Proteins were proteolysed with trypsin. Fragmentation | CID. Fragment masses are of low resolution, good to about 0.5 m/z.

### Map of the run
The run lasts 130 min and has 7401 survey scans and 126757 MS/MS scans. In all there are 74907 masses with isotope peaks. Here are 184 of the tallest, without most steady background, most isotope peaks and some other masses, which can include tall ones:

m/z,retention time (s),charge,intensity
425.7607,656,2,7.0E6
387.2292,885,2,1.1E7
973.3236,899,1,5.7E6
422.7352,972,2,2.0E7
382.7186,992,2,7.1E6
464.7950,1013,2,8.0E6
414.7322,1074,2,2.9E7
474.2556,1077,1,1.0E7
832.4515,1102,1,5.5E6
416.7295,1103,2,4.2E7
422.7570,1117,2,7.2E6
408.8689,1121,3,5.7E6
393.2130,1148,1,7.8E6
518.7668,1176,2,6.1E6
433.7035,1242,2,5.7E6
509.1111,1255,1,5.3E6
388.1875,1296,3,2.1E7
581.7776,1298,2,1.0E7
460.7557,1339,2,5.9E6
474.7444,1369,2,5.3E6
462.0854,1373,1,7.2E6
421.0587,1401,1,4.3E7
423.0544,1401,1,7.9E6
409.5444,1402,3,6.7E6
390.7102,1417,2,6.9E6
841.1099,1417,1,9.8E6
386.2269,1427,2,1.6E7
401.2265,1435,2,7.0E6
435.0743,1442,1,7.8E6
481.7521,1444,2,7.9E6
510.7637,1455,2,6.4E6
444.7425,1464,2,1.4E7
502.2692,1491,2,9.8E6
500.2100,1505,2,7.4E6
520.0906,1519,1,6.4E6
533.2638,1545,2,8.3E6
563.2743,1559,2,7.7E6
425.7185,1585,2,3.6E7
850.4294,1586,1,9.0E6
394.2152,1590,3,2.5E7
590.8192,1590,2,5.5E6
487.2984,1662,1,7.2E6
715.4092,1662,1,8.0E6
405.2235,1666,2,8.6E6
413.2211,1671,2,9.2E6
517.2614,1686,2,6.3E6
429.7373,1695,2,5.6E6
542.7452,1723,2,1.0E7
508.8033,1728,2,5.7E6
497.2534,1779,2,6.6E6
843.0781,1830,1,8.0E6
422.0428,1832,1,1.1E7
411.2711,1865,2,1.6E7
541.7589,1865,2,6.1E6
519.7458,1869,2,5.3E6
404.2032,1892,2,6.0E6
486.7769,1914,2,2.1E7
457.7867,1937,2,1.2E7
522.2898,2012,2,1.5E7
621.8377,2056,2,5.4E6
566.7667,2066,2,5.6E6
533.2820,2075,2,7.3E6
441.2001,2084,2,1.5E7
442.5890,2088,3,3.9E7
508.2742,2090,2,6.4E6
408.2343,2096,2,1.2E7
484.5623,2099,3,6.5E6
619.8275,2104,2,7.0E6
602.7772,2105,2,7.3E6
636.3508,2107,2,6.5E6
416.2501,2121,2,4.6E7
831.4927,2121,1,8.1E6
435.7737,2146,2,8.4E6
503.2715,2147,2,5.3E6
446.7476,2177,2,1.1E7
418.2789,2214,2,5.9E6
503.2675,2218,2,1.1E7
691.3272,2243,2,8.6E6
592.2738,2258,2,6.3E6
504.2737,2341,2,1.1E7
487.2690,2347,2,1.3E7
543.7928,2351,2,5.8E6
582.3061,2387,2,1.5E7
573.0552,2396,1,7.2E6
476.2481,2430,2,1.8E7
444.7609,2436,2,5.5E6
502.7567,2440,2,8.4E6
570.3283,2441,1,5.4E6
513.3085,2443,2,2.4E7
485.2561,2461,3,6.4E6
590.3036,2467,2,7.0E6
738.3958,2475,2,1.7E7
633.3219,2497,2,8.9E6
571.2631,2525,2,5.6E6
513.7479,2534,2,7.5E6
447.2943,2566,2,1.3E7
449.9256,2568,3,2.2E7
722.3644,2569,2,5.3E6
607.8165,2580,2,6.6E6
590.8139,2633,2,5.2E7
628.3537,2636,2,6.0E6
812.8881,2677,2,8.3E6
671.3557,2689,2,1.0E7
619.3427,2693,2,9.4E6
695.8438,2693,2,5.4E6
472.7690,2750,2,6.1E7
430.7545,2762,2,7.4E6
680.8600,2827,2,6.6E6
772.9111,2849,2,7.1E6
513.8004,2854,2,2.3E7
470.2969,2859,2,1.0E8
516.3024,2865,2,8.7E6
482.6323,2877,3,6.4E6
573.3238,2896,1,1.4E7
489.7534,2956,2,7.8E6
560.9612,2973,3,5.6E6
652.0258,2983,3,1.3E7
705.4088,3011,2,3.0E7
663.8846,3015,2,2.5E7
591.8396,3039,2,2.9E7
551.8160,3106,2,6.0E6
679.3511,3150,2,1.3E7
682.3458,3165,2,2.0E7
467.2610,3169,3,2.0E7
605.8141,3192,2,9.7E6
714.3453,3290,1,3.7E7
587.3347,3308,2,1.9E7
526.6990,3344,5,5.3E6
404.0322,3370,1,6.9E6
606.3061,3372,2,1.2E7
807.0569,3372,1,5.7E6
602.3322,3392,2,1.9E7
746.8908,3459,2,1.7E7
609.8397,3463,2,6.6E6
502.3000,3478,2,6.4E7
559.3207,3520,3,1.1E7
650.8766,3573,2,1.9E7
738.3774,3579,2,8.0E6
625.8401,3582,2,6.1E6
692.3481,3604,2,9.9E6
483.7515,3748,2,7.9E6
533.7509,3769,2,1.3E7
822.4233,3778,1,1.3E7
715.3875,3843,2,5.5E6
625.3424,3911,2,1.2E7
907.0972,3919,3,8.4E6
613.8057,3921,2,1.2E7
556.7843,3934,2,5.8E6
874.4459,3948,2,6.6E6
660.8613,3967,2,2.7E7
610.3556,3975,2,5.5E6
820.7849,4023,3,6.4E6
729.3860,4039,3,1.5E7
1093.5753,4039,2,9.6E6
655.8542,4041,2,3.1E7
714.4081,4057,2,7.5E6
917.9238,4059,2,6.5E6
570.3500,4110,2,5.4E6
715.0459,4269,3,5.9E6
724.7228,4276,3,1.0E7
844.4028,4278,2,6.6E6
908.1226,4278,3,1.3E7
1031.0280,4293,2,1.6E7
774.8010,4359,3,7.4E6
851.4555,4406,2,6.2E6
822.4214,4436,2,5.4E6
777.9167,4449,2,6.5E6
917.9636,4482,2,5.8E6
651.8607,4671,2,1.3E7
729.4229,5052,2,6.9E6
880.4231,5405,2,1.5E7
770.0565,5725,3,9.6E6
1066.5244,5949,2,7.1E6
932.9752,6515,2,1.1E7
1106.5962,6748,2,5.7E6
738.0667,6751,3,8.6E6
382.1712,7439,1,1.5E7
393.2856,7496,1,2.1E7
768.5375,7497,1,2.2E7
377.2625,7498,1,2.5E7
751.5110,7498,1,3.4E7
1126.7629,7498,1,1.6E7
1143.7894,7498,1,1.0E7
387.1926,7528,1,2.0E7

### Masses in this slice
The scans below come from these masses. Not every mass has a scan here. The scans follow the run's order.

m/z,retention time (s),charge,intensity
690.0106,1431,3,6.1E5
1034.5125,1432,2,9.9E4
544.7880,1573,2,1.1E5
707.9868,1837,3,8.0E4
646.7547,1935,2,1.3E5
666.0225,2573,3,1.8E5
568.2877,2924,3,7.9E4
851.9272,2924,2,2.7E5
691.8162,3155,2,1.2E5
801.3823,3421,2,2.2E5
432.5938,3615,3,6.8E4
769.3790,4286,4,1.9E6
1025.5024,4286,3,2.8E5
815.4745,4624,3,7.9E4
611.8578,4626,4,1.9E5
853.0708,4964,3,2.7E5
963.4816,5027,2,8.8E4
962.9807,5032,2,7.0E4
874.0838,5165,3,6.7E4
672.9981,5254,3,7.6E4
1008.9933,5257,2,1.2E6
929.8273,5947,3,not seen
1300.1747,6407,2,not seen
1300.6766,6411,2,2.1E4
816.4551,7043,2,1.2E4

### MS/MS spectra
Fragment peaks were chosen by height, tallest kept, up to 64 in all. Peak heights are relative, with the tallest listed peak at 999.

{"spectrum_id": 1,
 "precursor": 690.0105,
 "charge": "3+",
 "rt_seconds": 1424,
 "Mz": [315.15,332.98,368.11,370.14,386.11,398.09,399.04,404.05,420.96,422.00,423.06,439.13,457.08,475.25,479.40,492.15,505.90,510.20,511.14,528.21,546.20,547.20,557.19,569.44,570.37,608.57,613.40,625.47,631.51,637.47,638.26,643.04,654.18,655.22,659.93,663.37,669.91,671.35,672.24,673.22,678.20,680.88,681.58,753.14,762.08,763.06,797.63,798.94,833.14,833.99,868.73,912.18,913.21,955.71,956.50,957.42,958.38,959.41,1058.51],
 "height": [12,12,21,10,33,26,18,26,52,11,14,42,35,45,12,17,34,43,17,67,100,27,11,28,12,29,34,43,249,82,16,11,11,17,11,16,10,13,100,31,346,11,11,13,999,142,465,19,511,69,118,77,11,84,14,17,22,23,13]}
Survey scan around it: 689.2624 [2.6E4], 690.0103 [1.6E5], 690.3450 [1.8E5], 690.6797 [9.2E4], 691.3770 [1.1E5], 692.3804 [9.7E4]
Call: ASSSAAAPAESKPQSEPVEPK (high, 99%)
Fragment ions: 505.90 [y9^2], 613.40 [y11^2], 678.20 [y12^2], 762.08 [y14^2], 797.63 [y15^2], 833.14 [y16^2], 868.73 [y17^2], 912.18 [y18^2], 955.71 [y19^2], 637.47 [y19^3], 404.05 [b5], 475.25 [b6], 546.20 [b7], 631.51 [y19-H2O^3], 386.11 [b5-H2O], 528.21 [b7-H2O], 547.20 [b7+i]

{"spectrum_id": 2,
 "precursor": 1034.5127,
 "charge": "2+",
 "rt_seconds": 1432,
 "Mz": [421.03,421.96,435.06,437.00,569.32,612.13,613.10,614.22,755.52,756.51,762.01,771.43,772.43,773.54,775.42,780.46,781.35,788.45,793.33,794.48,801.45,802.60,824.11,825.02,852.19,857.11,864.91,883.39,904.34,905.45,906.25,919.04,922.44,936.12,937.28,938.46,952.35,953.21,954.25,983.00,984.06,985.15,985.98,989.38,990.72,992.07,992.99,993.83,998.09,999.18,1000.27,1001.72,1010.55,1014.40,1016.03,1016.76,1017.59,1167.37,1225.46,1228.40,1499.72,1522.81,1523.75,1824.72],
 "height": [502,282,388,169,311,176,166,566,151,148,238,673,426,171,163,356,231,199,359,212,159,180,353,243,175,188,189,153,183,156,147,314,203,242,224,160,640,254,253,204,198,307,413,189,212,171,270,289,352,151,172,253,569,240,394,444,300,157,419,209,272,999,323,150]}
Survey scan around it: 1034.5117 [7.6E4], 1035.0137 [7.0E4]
Call: ASSSAAAPAESKPQSEPVEPK (fairly high, 90%)
Fragment ions: 569.32 [y5], 1010.55 [y9], 1522.81 [y14], 762.01 [y14^2], 1499.72 [b16], 788.45 [y15-H2O^2], 1523.75 [y14+i]

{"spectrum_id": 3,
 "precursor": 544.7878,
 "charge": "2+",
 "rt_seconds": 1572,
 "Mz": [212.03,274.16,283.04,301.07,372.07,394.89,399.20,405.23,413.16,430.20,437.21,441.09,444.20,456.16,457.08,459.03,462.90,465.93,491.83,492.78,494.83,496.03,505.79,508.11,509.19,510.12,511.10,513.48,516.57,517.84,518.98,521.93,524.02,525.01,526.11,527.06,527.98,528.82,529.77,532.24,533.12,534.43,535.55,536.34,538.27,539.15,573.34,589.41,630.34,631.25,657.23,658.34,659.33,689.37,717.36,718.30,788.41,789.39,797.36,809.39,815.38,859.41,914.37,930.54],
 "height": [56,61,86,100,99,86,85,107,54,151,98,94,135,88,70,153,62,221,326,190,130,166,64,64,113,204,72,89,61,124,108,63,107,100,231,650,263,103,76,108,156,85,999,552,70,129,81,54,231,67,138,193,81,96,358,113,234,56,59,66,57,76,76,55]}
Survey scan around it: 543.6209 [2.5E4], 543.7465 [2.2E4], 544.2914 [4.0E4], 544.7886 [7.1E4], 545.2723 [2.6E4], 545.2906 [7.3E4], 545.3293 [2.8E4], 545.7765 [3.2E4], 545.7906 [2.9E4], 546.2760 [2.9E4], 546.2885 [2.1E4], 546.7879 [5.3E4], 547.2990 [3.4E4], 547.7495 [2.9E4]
Call: ASAAASGEGLVR (high, 99%)
Fragment ions: 274.16 [y2], 444.20 [y4], 573.34 [y5], 630.34 [y6], 717.36 [y7], 788.41 [y8], 394.89 [y8^2], 859.41 [y9], 430.20 [y9^2], 930.54 [y10], 465.93 [y10^2], 509.19 [y11^2], 301.07 [b4], 372.07 [b5], 815.38 [b10], 914.37 [b11], 212.03 [b3-H2O], 283.04 [b4-H2O], 441.09 [b6-H2O], 797.36 [b10-H2O], 535.55 [prec-H2O^2], 631.25 [y6+i], 718.30 [y7+i], 789.39 [y8+i]

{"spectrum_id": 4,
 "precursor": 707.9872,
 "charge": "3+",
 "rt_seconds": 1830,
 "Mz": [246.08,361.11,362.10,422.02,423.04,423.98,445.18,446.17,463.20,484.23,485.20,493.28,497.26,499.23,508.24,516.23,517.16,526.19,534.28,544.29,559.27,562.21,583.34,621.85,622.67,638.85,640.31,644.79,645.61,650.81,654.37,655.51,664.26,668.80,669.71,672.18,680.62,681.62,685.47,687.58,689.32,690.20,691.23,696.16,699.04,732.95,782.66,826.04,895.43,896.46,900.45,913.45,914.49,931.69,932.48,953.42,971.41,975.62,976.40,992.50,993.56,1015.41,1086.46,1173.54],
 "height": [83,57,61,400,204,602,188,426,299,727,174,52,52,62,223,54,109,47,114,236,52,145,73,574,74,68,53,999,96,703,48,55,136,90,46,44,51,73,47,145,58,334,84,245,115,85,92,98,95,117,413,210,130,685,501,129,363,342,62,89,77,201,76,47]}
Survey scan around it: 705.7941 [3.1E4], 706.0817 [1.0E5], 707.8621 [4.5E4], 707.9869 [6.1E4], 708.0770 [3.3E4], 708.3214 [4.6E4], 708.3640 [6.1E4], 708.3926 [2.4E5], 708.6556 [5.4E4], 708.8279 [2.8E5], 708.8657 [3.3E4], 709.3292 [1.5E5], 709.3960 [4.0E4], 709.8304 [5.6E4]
Call: ATSPDSVQGGAN(deam)GYGYSHQPK (medium, 75%); alternatively ATSPDSVQGGANGYGYSHQ(deam)PK (very low, 5%); alternatively something else (very low, 20%)
Fragment ions (first sequence): 668.80 [y13^2], 446.17 [y13^3], 732.95 [y14^2], 782.66 [y15^2], 826.04 [y16^2], 621.85 [y18^3], 975.62 [y19^2], 650.81 [y19^3], 559.27 [b6], 900.45 [b10], 971.41 [b11], 1086.46 [b12], 953.42 [b11-H2O], 644.79 [b14-H2O^2 or y19-H2O^3]

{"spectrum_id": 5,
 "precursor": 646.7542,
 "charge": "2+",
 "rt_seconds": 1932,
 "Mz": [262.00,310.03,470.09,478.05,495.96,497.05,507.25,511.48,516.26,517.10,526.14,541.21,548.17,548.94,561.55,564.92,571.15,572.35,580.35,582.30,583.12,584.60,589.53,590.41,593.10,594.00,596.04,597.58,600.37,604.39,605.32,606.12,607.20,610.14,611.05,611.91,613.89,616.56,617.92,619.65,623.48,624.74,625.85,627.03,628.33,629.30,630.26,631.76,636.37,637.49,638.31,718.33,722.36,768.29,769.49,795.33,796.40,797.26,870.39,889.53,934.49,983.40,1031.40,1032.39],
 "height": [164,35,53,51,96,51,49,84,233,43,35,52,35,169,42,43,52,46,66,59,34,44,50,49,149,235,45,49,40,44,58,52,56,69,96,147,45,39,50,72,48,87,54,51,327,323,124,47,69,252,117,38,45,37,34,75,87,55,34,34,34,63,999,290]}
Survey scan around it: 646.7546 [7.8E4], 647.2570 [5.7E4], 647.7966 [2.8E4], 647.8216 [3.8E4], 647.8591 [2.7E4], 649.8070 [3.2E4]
Call: TC(cam)PSEFTC(cam)PGH (high, 99%)
Fragment ions: 310.03 [y3], 470.09 [y4], 571.15 [y5], 718.33 [y6], 934.49 [y8], 1031.40 [y9], 516.26 [y9^2], 262.00 [b2], 722.36 [b6], 983.40 [b8], 637.49 [prec-H2O^2], 1032.39 [y9+i]

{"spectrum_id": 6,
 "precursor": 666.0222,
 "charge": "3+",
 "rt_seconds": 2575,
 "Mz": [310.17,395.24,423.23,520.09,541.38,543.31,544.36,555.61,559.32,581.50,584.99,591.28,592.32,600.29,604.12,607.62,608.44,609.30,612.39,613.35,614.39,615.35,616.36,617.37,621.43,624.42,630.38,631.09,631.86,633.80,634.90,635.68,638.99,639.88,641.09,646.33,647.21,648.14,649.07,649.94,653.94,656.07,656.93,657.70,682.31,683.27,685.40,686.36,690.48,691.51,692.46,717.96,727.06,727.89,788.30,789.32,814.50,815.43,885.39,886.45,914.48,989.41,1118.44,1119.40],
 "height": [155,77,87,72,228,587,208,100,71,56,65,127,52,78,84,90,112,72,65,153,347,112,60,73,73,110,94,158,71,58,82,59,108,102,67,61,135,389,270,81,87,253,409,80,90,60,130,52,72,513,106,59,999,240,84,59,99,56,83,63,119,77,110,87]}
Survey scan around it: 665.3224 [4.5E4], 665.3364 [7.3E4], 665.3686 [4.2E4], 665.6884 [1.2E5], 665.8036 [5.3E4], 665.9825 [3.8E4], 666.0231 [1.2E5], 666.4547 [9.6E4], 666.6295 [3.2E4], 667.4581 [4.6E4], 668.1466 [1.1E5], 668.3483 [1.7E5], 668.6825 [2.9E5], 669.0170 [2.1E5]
Call: AVREEELSPVAEAAPVTAR with an M+1 precursor (fairly high, 90%)
Fragment ions: 543.31 [y5], 614.39 [y6], 685.40 [y7], 814.50 [y8], 885.39 [y9], 541.38 [y11^2], 584.99 [y12^2], 914.48 [b8], 591.28 [b11^2], 656.07 [b12^2], 691.51 [b13^2], 727.06 [b14^2], 310.17 [b3-NH3], 682.31 [b13-H2O^2], 717.96 [b14-H2O^2], 544.36 [y5+i], 615.35 [y6+i], 686.36 [y7+i], 815.43 [y8+i]

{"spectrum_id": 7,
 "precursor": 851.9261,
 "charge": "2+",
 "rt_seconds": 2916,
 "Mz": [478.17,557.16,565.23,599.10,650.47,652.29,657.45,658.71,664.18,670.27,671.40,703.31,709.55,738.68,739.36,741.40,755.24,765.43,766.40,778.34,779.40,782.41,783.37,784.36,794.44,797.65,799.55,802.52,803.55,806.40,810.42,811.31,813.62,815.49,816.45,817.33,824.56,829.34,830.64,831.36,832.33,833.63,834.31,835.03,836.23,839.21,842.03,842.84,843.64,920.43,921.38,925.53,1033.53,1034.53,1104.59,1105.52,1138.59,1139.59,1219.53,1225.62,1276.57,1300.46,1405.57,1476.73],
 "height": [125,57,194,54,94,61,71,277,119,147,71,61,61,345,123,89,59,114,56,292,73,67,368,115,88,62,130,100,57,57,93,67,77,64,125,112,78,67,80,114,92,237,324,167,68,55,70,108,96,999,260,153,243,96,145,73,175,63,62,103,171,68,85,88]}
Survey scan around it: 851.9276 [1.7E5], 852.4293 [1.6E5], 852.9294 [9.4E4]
Call: LIAEGDAIAANVSSEDK (high, 99%)
Fragment ions: 478.17 [y4], 565.23 [y5], 664.18 [y6], 778.34 [y7], 920.43 [y9], 1033.53 [y10], 1104.59 [y11], 1219.53 [y12], 1276.57 [y13], 1405.57 [y14], 703.31 [y14^2], 1476.73 [y15], 738.68 [y15^2], 670.27 [b7], 783.37 [b8], 925.53 [b10], 1138.59 [b12], 1225.62 [b13], 831.36 [y8-H2O], 652.29 [b7-H2O], 765.43 [b8-H2O], 842.84 [prec-H2O^2], 671.40 [b7+i], 779.40 [y7+i], 784.36 [b8+i], 921.38 [y9+i], 1034.53 [y10+i], 1105.52 [y11+i], 1139.59 [b12+i]

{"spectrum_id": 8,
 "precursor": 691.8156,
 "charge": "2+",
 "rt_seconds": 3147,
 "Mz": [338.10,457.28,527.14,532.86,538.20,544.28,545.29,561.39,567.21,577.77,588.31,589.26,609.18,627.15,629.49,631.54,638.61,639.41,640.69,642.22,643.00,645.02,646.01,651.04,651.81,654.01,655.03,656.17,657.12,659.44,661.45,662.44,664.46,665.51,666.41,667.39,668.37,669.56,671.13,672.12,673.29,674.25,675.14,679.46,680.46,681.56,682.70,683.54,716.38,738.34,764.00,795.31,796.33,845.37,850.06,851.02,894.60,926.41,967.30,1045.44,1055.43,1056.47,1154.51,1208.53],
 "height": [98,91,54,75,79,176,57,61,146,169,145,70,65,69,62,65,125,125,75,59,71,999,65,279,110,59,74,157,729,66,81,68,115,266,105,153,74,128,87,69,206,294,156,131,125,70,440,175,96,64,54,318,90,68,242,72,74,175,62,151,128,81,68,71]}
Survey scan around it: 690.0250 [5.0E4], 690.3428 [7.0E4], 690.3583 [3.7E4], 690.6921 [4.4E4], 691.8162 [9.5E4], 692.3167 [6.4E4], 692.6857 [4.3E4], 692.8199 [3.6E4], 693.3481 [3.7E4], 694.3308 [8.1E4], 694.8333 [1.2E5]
Call: DIVEMGAEEAYR (high, 99%)
Fragment ions: 338.10 [y2], 538.20 [y4], 667.39 [y5], 738.34 [y6], 795.31 [y7], 926.41 [y8], 1055.43 [y9], 1154.51 [y10], 577.77 [y10^2], 457.28 [b4], 588.31 [b5], 716.38 [b7], 845.37 [b8], 1045.44 [b10], 1208.53 [b11], 682.70 [prec-H2O^2], 589.26 [b5+i], 668.37 [y5+i], 796.33 [y7+i], 1056.47 [y9+i]

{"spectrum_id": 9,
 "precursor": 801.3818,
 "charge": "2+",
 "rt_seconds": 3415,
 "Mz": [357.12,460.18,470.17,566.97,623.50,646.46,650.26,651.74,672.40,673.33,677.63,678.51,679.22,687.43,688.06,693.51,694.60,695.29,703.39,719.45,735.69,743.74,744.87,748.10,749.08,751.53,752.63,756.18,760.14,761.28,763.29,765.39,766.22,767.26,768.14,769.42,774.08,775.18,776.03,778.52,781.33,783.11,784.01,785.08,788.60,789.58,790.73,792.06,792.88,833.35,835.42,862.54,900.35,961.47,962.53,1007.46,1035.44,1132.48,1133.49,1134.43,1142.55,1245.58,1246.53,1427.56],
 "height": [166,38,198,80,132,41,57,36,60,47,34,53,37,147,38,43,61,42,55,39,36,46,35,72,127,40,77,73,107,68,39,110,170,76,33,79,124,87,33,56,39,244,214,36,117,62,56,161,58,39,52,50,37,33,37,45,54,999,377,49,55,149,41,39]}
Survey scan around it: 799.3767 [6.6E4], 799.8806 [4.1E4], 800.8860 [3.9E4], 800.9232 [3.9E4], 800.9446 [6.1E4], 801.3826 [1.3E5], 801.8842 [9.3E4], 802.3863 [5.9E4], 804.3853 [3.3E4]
Call: DLQLPSDC(cam)NVDGIR (high, 99%)
Fragment ions: 460.18 [y4], 673.33 [y6], 833.35 [y7], 1035.44 [y9], 1132.48 [y10], 566.97 [y10^2], 1245.58 [y11], 623.50 [y11^2], 687.43 [y12^2], 357.12 [b3], 470.17 [b4], 769.42 [b7], 1142.55 [b10], 1427.56 [b13], 792.06 [prec-H2O^2], 1133.49 [y10+i], 1246.53 [y11+i]

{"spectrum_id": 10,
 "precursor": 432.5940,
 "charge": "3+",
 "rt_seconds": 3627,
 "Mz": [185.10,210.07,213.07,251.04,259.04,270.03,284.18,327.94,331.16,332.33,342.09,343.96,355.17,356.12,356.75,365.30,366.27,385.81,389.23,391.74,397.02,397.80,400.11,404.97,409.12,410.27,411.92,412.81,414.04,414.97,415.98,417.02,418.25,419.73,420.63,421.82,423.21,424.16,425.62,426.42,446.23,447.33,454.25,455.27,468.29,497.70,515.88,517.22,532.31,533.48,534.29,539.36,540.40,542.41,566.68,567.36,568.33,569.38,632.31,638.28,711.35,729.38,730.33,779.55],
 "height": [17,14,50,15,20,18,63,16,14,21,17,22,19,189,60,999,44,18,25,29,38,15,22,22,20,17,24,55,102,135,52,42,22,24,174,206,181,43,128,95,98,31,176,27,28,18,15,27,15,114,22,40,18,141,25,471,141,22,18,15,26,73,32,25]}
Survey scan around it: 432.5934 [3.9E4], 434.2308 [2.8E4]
Call: LVAGLIPDAGTIR (high, 99%)
Fragment ions: 389.23 [y3], 446.23 [y4], 517.22 [y5], 632.31 [y6], 729.38 [y7], 365.30 [y7^2], 421.82 [y8^2], 542.41 [y11^2], 213.07 [b2], 284.18 [b3], 567.36 [b6], 779.55 [b8], 425.62 [b9^2], 711.35 [y7-H2O], 356.12 [y7-H2O^2], 533.48 [y11-H2O^2], 454.25 [b5 or b10^2], 447.33 [y4+i], 568.33 [b6+i], 730.33 [y7+i]

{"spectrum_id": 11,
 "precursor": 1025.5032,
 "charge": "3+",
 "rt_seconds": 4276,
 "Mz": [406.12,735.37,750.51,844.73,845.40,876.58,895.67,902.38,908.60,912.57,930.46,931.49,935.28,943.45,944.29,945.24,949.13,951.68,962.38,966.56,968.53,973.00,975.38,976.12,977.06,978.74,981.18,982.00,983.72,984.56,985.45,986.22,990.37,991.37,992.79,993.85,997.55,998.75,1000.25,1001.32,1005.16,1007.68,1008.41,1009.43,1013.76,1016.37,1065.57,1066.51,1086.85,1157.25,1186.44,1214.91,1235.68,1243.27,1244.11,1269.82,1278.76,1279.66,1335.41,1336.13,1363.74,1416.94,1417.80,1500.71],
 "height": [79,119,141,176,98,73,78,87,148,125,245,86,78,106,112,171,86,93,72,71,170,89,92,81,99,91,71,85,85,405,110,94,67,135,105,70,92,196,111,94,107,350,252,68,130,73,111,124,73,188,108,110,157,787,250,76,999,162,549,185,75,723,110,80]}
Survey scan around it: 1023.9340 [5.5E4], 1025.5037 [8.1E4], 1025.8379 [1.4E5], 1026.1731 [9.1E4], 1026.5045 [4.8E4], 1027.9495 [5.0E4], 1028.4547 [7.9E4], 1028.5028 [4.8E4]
Call: NQYLAGDEFTLADLSHLPASHYIAGSQR (fairly high, 90%)
Fragment ions: 1186.44 [y11], 876.58 [y16^2], 968.53 [y18^2], 1157.25 [y21^2], 1214.91 [y22^2], 1243.27 [y23^2], 1278.76 [y24^2], 1335.41 [y25^2], 1416.94 [y26^2], 406.12 [b3], 1269.82 [y24-H2O^2], 984.56 [b18-H2O^2]

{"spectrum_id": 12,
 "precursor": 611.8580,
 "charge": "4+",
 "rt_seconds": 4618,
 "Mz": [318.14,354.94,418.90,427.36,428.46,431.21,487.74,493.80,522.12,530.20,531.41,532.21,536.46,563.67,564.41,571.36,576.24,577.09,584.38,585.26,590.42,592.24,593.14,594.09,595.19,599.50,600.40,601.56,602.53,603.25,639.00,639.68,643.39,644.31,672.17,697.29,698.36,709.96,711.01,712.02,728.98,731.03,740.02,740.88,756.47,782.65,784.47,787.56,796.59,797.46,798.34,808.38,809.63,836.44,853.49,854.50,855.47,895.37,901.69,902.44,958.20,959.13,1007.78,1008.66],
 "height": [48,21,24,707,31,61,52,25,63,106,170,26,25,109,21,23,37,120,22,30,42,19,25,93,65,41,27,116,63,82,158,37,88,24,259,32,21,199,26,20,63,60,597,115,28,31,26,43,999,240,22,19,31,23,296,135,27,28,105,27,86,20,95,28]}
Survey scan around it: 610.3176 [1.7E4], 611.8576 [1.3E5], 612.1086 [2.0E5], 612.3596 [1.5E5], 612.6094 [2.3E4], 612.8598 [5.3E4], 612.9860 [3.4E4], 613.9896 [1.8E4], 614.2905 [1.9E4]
Call: SELHDLLSKPSLTGIPLLVIGNK (high, 99%)
Fragment ions: 318.14 [y3], 431.21 [y4], 530.20 [y5], 643.39 [y6], 756.47 [y7], 853.49 [y8], 427.36 [y8^2], 808.38 [b7], 895.37 [b8], 740.02 [b14^2], 796.59 [b15^2], 531.41 [b15^3], 563.67 [b16^3], 901.69 [b17^2], 601.56 [b17^3], 958.20 [b18^2], 639.00 [b18^3], 1007.78 [b19^2], 672.17 [b19^3], 709.96 [b20^3], 644.31 [y6+i], 854.50 [y8+i]

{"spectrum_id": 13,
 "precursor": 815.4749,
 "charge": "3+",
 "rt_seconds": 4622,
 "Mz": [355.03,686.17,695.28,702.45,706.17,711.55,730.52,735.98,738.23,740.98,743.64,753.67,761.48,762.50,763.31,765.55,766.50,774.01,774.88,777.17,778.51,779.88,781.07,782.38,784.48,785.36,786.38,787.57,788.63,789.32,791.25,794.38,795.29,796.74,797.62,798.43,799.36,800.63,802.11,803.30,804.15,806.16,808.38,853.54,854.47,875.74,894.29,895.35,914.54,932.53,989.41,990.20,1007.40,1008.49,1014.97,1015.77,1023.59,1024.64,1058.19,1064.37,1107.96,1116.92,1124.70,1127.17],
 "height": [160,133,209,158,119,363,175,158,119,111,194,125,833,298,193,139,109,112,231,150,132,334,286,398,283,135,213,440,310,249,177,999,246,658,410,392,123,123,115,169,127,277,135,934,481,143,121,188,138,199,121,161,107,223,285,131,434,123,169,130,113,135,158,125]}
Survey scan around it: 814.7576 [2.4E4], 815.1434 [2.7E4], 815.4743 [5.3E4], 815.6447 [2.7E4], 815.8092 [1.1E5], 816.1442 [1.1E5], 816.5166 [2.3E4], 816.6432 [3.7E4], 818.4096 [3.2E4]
The same neutral mass as scan 12, at another charge and at about the same time. Shared peaks include scan 12's b7, b8, b15^2 and y8.
Call: SELHDLLSKPSLTGIPLLVIGNK (high, 99%)
Fragment ions: 853.54 [y8], 1124.70 [y11], 875.74 [y17^2], 1058.19 [y20^2], 695.28 [b6], 808.38 [b7], 895.35 [b8], 796.74 [b15^2], 1064.37 [b20^2], 787.57 [b15-H2O^2], 711.55 [y14^2 or b13^2], 1023.59 [y10 or b9], 854.47 [y8+i]

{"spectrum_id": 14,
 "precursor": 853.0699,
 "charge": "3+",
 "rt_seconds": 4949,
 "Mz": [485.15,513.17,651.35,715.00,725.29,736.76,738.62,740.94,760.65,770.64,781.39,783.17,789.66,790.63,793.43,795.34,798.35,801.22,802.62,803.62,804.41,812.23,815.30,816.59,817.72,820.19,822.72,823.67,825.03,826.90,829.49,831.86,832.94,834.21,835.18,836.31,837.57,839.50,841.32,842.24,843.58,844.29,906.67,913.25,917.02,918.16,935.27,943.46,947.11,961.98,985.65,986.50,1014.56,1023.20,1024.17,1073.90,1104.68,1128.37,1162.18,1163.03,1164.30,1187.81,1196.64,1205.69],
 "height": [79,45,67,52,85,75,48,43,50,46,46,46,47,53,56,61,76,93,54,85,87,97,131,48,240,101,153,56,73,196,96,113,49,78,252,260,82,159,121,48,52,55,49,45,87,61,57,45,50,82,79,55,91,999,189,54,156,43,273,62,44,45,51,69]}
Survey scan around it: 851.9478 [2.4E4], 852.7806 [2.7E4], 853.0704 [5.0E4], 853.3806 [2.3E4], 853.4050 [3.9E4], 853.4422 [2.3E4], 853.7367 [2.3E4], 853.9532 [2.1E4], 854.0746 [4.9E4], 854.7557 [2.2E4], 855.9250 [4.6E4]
Call: FSDYPDIGTLHDNFVNAVETFR (high, 99%)
Fragment ions: 651.35 [y5], 836.31 [y7], 1196.64 [y10], 781.39 [y13^2], 831.86 [y14^2], 917.02 [y16^2], 1023.20 [y18^2], 1104.68 [y19^2], 1162.18 [y20^2], 1205.69 [y21^2], 804.41 [y21^3], 513.17 [b4], 725.29 [b6], 812.23 [b14^2]

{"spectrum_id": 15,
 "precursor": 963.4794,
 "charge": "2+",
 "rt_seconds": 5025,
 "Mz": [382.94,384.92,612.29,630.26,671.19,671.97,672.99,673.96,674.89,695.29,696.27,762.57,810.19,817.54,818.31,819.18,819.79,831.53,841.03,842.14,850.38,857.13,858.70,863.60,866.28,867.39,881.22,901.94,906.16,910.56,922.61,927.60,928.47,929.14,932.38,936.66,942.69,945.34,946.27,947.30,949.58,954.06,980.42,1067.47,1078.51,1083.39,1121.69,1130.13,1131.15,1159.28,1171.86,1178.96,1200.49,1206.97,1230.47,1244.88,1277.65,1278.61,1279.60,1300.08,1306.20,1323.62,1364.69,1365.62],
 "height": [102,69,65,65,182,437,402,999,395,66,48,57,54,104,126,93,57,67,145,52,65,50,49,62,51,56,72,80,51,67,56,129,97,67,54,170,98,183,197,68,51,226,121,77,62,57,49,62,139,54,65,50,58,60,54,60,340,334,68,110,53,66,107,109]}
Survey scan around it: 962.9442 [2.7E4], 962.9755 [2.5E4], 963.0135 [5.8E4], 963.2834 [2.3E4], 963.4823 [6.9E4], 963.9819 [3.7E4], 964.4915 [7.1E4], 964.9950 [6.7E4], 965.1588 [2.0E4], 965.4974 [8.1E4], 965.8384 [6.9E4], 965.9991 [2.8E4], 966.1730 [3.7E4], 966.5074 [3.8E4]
Call: LMTSGASPLSADVMEFLR with an M+1 precursor (fairly high, 90%)
Fragment ions: 695.29 [y5], 980.42 [y8], 1067.47 [y9], 1277.65 [y11], 1364.69 [y12], 841.03 [y16^2], 945.34 [b10], 1230.47 [b13], 673.96 [y12-H2O^2], 630.26 [b7-H2O], 927.60 [b10-H2O], 954.06 [prec-H2O^2], 928.47 [b10-H2O+i], 1278.61 [y11+i], 1365.62 [y12+i]

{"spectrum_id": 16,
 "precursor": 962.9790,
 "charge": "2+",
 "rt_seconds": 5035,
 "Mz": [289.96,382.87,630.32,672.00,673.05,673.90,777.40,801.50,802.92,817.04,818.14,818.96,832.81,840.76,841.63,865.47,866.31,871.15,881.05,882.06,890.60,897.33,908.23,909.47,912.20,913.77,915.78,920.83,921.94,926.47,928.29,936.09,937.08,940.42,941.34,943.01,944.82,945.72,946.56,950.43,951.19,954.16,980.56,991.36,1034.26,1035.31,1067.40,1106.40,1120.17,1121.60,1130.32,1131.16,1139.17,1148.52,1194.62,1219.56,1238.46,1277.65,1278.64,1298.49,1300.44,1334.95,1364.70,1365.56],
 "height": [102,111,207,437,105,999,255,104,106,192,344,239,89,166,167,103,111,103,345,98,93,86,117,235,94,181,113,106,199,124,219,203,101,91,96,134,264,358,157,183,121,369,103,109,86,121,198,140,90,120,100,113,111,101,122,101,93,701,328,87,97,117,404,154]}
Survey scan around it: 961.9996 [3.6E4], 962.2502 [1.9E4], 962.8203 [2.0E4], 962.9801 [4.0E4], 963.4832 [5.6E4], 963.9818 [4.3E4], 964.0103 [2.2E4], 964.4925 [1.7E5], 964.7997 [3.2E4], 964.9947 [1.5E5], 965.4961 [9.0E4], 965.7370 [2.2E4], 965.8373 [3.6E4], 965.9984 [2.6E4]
Call: LMTSGASPLSADVMEFLR (fairly high, 90%)
Fragment ions: 909.47 [y7], 980.56 [y8], 1067.40 [y9], 1277.65 [y11], 1364.70 [y12], 777.40 [y6-NH3], 673.90 [y12-H2O^2], 630.32 [b7-H2O], 954.16 [prec-H2O^2], 1278.64 [y11+i], 1365.56 [y12+i]

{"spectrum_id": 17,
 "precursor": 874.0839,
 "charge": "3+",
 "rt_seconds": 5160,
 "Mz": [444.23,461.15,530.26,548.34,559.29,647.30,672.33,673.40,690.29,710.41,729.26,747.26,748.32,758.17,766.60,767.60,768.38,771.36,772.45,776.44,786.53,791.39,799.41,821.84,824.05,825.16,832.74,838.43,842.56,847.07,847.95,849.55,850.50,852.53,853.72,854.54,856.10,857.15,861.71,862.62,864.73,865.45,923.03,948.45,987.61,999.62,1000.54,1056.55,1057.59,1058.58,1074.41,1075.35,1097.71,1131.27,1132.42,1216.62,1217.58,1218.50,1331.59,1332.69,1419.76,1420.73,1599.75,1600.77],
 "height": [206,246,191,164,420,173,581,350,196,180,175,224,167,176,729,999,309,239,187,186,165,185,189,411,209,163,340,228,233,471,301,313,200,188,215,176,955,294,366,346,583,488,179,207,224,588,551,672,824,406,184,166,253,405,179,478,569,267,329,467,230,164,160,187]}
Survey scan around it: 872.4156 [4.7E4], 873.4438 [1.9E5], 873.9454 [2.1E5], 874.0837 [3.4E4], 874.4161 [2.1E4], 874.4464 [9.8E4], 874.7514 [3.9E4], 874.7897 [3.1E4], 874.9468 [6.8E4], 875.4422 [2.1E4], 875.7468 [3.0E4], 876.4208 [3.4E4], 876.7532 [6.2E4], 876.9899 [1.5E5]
Call: AIELDTESDGTEIQSALAEWTGQR (fairly high, 90%)
Fragment ions: 461.15 [y4], 647.30 [y5], 776.44 [y6], 824.05 [y15^2], 1097.71 [y20^2], 923.03 [b18^2], 987.61 [b19^2], 1131.27 [b21^2], 444.23 [y4-NH3], 821.84 [b16-H2O^2], 786.53 [b15-H2O^2 or y14-H2O^2]

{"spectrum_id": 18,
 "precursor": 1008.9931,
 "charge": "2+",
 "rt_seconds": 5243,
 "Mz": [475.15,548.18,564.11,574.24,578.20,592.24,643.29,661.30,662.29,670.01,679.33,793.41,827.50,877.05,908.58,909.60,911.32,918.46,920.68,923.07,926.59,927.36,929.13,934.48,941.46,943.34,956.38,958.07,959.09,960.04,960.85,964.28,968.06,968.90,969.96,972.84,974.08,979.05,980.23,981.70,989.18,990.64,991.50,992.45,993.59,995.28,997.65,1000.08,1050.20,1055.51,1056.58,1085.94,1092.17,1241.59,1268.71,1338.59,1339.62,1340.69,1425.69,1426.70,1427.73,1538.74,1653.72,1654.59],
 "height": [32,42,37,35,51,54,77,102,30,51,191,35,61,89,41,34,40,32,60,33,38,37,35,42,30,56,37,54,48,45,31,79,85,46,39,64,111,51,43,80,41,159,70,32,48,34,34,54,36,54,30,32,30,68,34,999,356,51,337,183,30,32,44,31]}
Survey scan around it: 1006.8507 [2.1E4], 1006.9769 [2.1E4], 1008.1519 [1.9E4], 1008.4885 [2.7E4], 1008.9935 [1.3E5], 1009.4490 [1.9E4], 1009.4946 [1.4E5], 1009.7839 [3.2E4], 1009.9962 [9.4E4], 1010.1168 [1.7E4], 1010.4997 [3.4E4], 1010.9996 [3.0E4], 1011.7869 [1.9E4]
Call: TYVDLSPGEFDSFADILK (high, 99%)
Fragment ions: 793.41 [y7], 908.58 [y8], 1055.51 [y9], 1241.59 [y11], 1338.59 [y12], 670.01 [y12^2], 1425.69 [y13], 1538.74 [y14], 1653.72 [y15], 827.50 [y15^2], 877.05 [y16^2], 592.24 [b5], 679.33 [b6], 574.24 [b5-H2O], 661.30 [b6-H2O], 934.48 [a9], 1000.08 [prec-H2O^2], 1056.58 [y9+i], 1339.62 [y12+i], 1426.70 [y13+i], 1654.59 [y15+i]

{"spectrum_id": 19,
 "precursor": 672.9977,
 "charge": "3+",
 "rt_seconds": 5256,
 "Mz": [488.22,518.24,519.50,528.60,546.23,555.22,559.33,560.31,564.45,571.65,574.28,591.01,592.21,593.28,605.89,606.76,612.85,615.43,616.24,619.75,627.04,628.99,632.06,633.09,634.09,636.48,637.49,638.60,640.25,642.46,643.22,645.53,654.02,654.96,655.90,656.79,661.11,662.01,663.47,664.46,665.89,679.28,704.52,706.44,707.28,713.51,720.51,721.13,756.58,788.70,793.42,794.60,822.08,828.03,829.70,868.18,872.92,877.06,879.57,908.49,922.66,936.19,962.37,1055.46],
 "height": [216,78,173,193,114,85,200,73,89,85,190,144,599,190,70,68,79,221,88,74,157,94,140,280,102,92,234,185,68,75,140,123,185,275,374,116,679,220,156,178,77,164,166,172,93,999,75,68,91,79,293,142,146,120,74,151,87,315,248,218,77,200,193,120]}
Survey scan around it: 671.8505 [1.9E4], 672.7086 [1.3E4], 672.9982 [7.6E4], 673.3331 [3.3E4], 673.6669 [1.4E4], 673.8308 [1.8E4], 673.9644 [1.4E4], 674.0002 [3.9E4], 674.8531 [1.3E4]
Same neutral mass as scan 18, at another charge and at about the same time. Recurring here: that scan's b5, b6, y7, y8, y9 and y16^2.
Call: TYVDLSPGEFDSFADILK (high, 99%)
Fragment ions: 488.22 [y4], 559.33 [y5], 706.44 [y6], 793.42 [y7], 908.49 [y8], 1055.46 [y9], 713.51 [y13^2], 877.06 [y16^2], 592.21 [b5], 679.28 [b6], 962.37 [b9], 555.22 [b10^2], 879.57 [b16^2], 936.19 [b17^2], 574.28 [b5-H2O], 560.31 [y5+i], 593.28 [b5+i], 707.28 [y6+i], 794.60 [y7+i]

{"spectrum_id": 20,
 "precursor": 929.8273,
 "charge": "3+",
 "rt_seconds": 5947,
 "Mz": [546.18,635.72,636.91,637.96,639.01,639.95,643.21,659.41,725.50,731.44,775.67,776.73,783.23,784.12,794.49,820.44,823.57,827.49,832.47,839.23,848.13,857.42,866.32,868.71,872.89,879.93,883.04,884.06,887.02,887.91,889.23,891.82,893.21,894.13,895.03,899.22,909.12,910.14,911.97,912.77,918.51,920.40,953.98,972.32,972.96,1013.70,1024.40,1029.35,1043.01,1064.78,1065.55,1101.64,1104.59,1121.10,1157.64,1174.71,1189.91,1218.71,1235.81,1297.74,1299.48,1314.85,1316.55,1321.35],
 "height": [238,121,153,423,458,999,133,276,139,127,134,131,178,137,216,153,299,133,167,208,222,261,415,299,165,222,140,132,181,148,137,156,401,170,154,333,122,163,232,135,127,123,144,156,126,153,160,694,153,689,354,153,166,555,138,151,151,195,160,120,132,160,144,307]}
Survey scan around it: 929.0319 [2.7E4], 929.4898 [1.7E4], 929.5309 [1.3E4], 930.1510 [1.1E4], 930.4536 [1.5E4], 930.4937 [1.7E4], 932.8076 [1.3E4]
Call: LLQGGPEVQVTMVEYLGELALANDVK with an M+1 precursor (medium, 80%); alternatively something else (very low, 20%)
Fragment ions: 546.18 [y5], 659.41 [y6], 794.49 [b8], 1064.78 [b20^2], 1121.10 [b21^2], 1104.59 [b11-H2O], 899.22 [b17-H2O^2], 972.32 [y9 or b18^2], 1029.35 [y10 or b19^2]

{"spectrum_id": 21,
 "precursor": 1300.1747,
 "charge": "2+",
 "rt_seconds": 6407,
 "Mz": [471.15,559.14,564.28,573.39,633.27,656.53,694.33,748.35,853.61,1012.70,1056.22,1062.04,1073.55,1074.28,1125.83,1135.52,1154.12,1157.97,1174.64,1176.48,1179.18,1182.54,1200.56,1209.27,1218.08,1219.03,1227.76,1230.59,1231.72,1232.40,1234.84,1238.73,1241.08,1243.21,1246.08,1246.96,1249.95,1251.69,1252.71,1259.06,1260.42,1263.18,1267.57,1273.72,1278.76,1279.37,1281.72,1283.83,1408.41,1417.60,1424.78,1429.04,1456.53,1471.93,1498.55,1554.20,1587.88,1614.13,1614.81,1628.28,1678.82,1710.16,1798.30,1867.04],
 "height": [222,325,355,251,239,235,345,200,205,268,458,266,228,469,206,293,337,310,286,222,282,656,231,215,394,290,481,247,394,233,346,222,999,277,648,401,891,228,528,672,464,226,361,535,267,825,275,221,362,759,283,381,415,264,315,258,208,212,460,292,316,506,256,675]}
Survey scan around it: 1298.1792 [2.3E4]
Call: NVEDSLVLAAAVSELDGEEVASLLR (very low, 35%); alternatively something else (medium, 65%)
Fragment ions: 559.14 [y5], 1417.60 [y13], 1587.88 [y15], 1243.21 [y24^2], 1012.70 [b10], 1182.54 [b12], 471.15 [y4-NH3], 853.61 [b8-NH3], 1251.69 [b13-H2O]

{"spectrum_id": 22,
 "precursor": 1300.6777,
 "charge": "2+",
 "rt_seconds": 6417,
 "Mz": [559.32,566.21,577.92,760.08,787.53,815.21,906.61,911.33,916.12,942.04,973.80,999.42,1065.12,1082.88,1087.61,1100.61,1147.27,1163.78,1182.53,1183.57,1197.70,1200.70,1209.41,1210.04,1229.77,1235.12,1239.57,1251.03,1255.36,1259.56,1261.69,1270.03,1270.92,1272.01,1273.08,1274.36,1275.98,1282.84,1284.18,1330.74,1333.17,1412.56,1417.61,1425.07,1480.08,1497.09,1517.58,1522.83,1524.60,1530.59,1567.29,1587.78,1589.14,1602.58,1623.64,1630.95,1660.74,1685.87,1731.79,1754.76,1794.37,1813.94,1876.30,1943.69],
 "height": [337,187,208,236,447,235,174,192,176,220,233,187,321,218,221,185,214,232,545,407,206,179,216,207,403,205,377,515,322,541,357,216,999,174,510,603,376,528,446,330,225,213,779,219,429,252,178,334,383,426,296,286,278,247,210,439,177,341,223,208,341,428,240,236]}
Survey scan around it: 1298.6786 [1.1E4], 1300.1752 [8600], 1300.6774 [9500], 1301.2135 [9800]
Call: NVEDSLVLAAAVSELDGEEVASLLR with an M+1 precursor (medium, 65%); alternatively something else (very low, 35%)
Fragment ions: 559.32 [y5], 787.53 [y7], 1330.74 [y12], 1417.61 [y13], 1587.78 [y15], 1182.53 [b12], 1183.57 [b12+i]

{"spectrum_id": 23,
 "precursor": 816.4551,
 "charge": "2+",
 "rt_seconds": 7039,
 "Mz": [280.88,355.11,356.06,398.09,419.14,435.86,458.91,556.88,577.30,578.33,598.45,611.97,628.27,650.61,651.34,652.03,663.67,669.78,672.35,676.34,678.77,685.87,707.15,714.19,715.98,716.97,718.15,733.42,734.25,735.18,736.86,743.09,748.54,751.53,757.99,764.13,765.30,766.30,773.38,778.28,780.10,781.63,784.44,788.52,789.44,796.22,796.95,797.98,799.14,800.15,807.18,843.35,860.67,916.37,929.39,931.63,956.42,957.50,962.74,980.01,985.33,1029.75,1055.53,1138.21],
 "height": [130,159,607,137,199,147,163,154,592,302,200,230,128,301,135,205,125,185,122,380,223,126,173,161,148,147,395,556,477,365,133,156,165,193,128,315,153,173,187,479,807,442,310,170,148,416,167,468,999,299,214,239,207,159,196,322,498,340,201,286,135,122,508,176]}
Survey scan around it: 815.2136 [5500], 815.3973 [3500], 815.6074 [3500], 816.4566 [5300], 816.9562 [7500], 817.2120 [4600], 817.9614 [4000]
Call: (pyro)-QLSFLEAALVPFVSK (fairly high, 90%)
Fragment ions: 577.30 [y5], 676.34 [y6], 789.44 [y7], 931.63 [y9], 843.35 [b8], 956.42 [b9], 1055.53 [b10], 578.33 [y5+i], 957.50 [b9+i]

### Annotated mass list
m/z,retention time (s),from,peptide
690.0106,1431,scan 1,ASSSAAAPAESKPQSEPVEPK
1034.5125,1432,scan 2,ASSSAAAPAESKPQSEPVEPK
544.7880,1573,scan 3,ASAAASGEGLVR
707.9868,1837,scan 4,ATSPDSVQGGAN(deam)GYGYSHQPK (uncertain)
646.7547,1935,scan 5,TC(cam)PSEFTC(cam)PGH
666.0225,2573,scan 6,AVREEELSPVAEAAPVTAR with an M+1 precursor
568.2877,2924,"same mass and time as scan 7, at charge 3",LIAEGDAIAANVSSEDK
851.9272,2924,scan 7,LIAEGDAIAANVSSEDK
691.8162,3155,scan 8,DIVEMGAEEAYR
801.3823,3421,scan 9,DLQLPSDC(cam)NVDGIR
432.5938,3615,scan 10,LVAGLIPDAGTIR
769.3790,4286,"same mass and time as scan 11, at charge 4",NQYLAGDEFTLADLSHLPASHYIAGSQR
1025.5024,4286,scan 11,NQYLAGDEFTLADLSHLPASHYIAGSQR
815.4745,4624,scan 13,SELHDLLSKPSLTGIPLLVIGNK
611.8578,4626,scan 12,SELHDLLSKPSLTGIPLLVIGNK
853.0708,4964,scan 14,FSDYPDIGTLHDNFVNAVETFR
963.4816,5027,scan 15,LMTSGASPLSADVMEFLR with an M+1 precursor
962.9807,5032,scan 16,LMTSGASPLSADVMEFLR
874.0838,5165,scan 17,AIELDTESDGTEIQSALAEWTGQR
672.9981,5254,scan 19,TYVDLSPGEFDSFADILK
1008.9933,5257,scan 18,TYVDLSPGEFDSFADILK
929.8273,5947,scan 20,LLQGGPEVQVTMVEYLGELALANDVK with an M+1 precursor (uncertain)
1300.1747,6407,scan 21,NVEDSLVLAAAVSELDGEEVASLLR (only a guess)
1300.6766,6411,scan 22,NVEDSLVLAAAVSELDGEEVASLLR with an M+1 precursor (uncertain)
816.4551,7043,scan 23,(pyro)-QLSFLEAALVPFVSK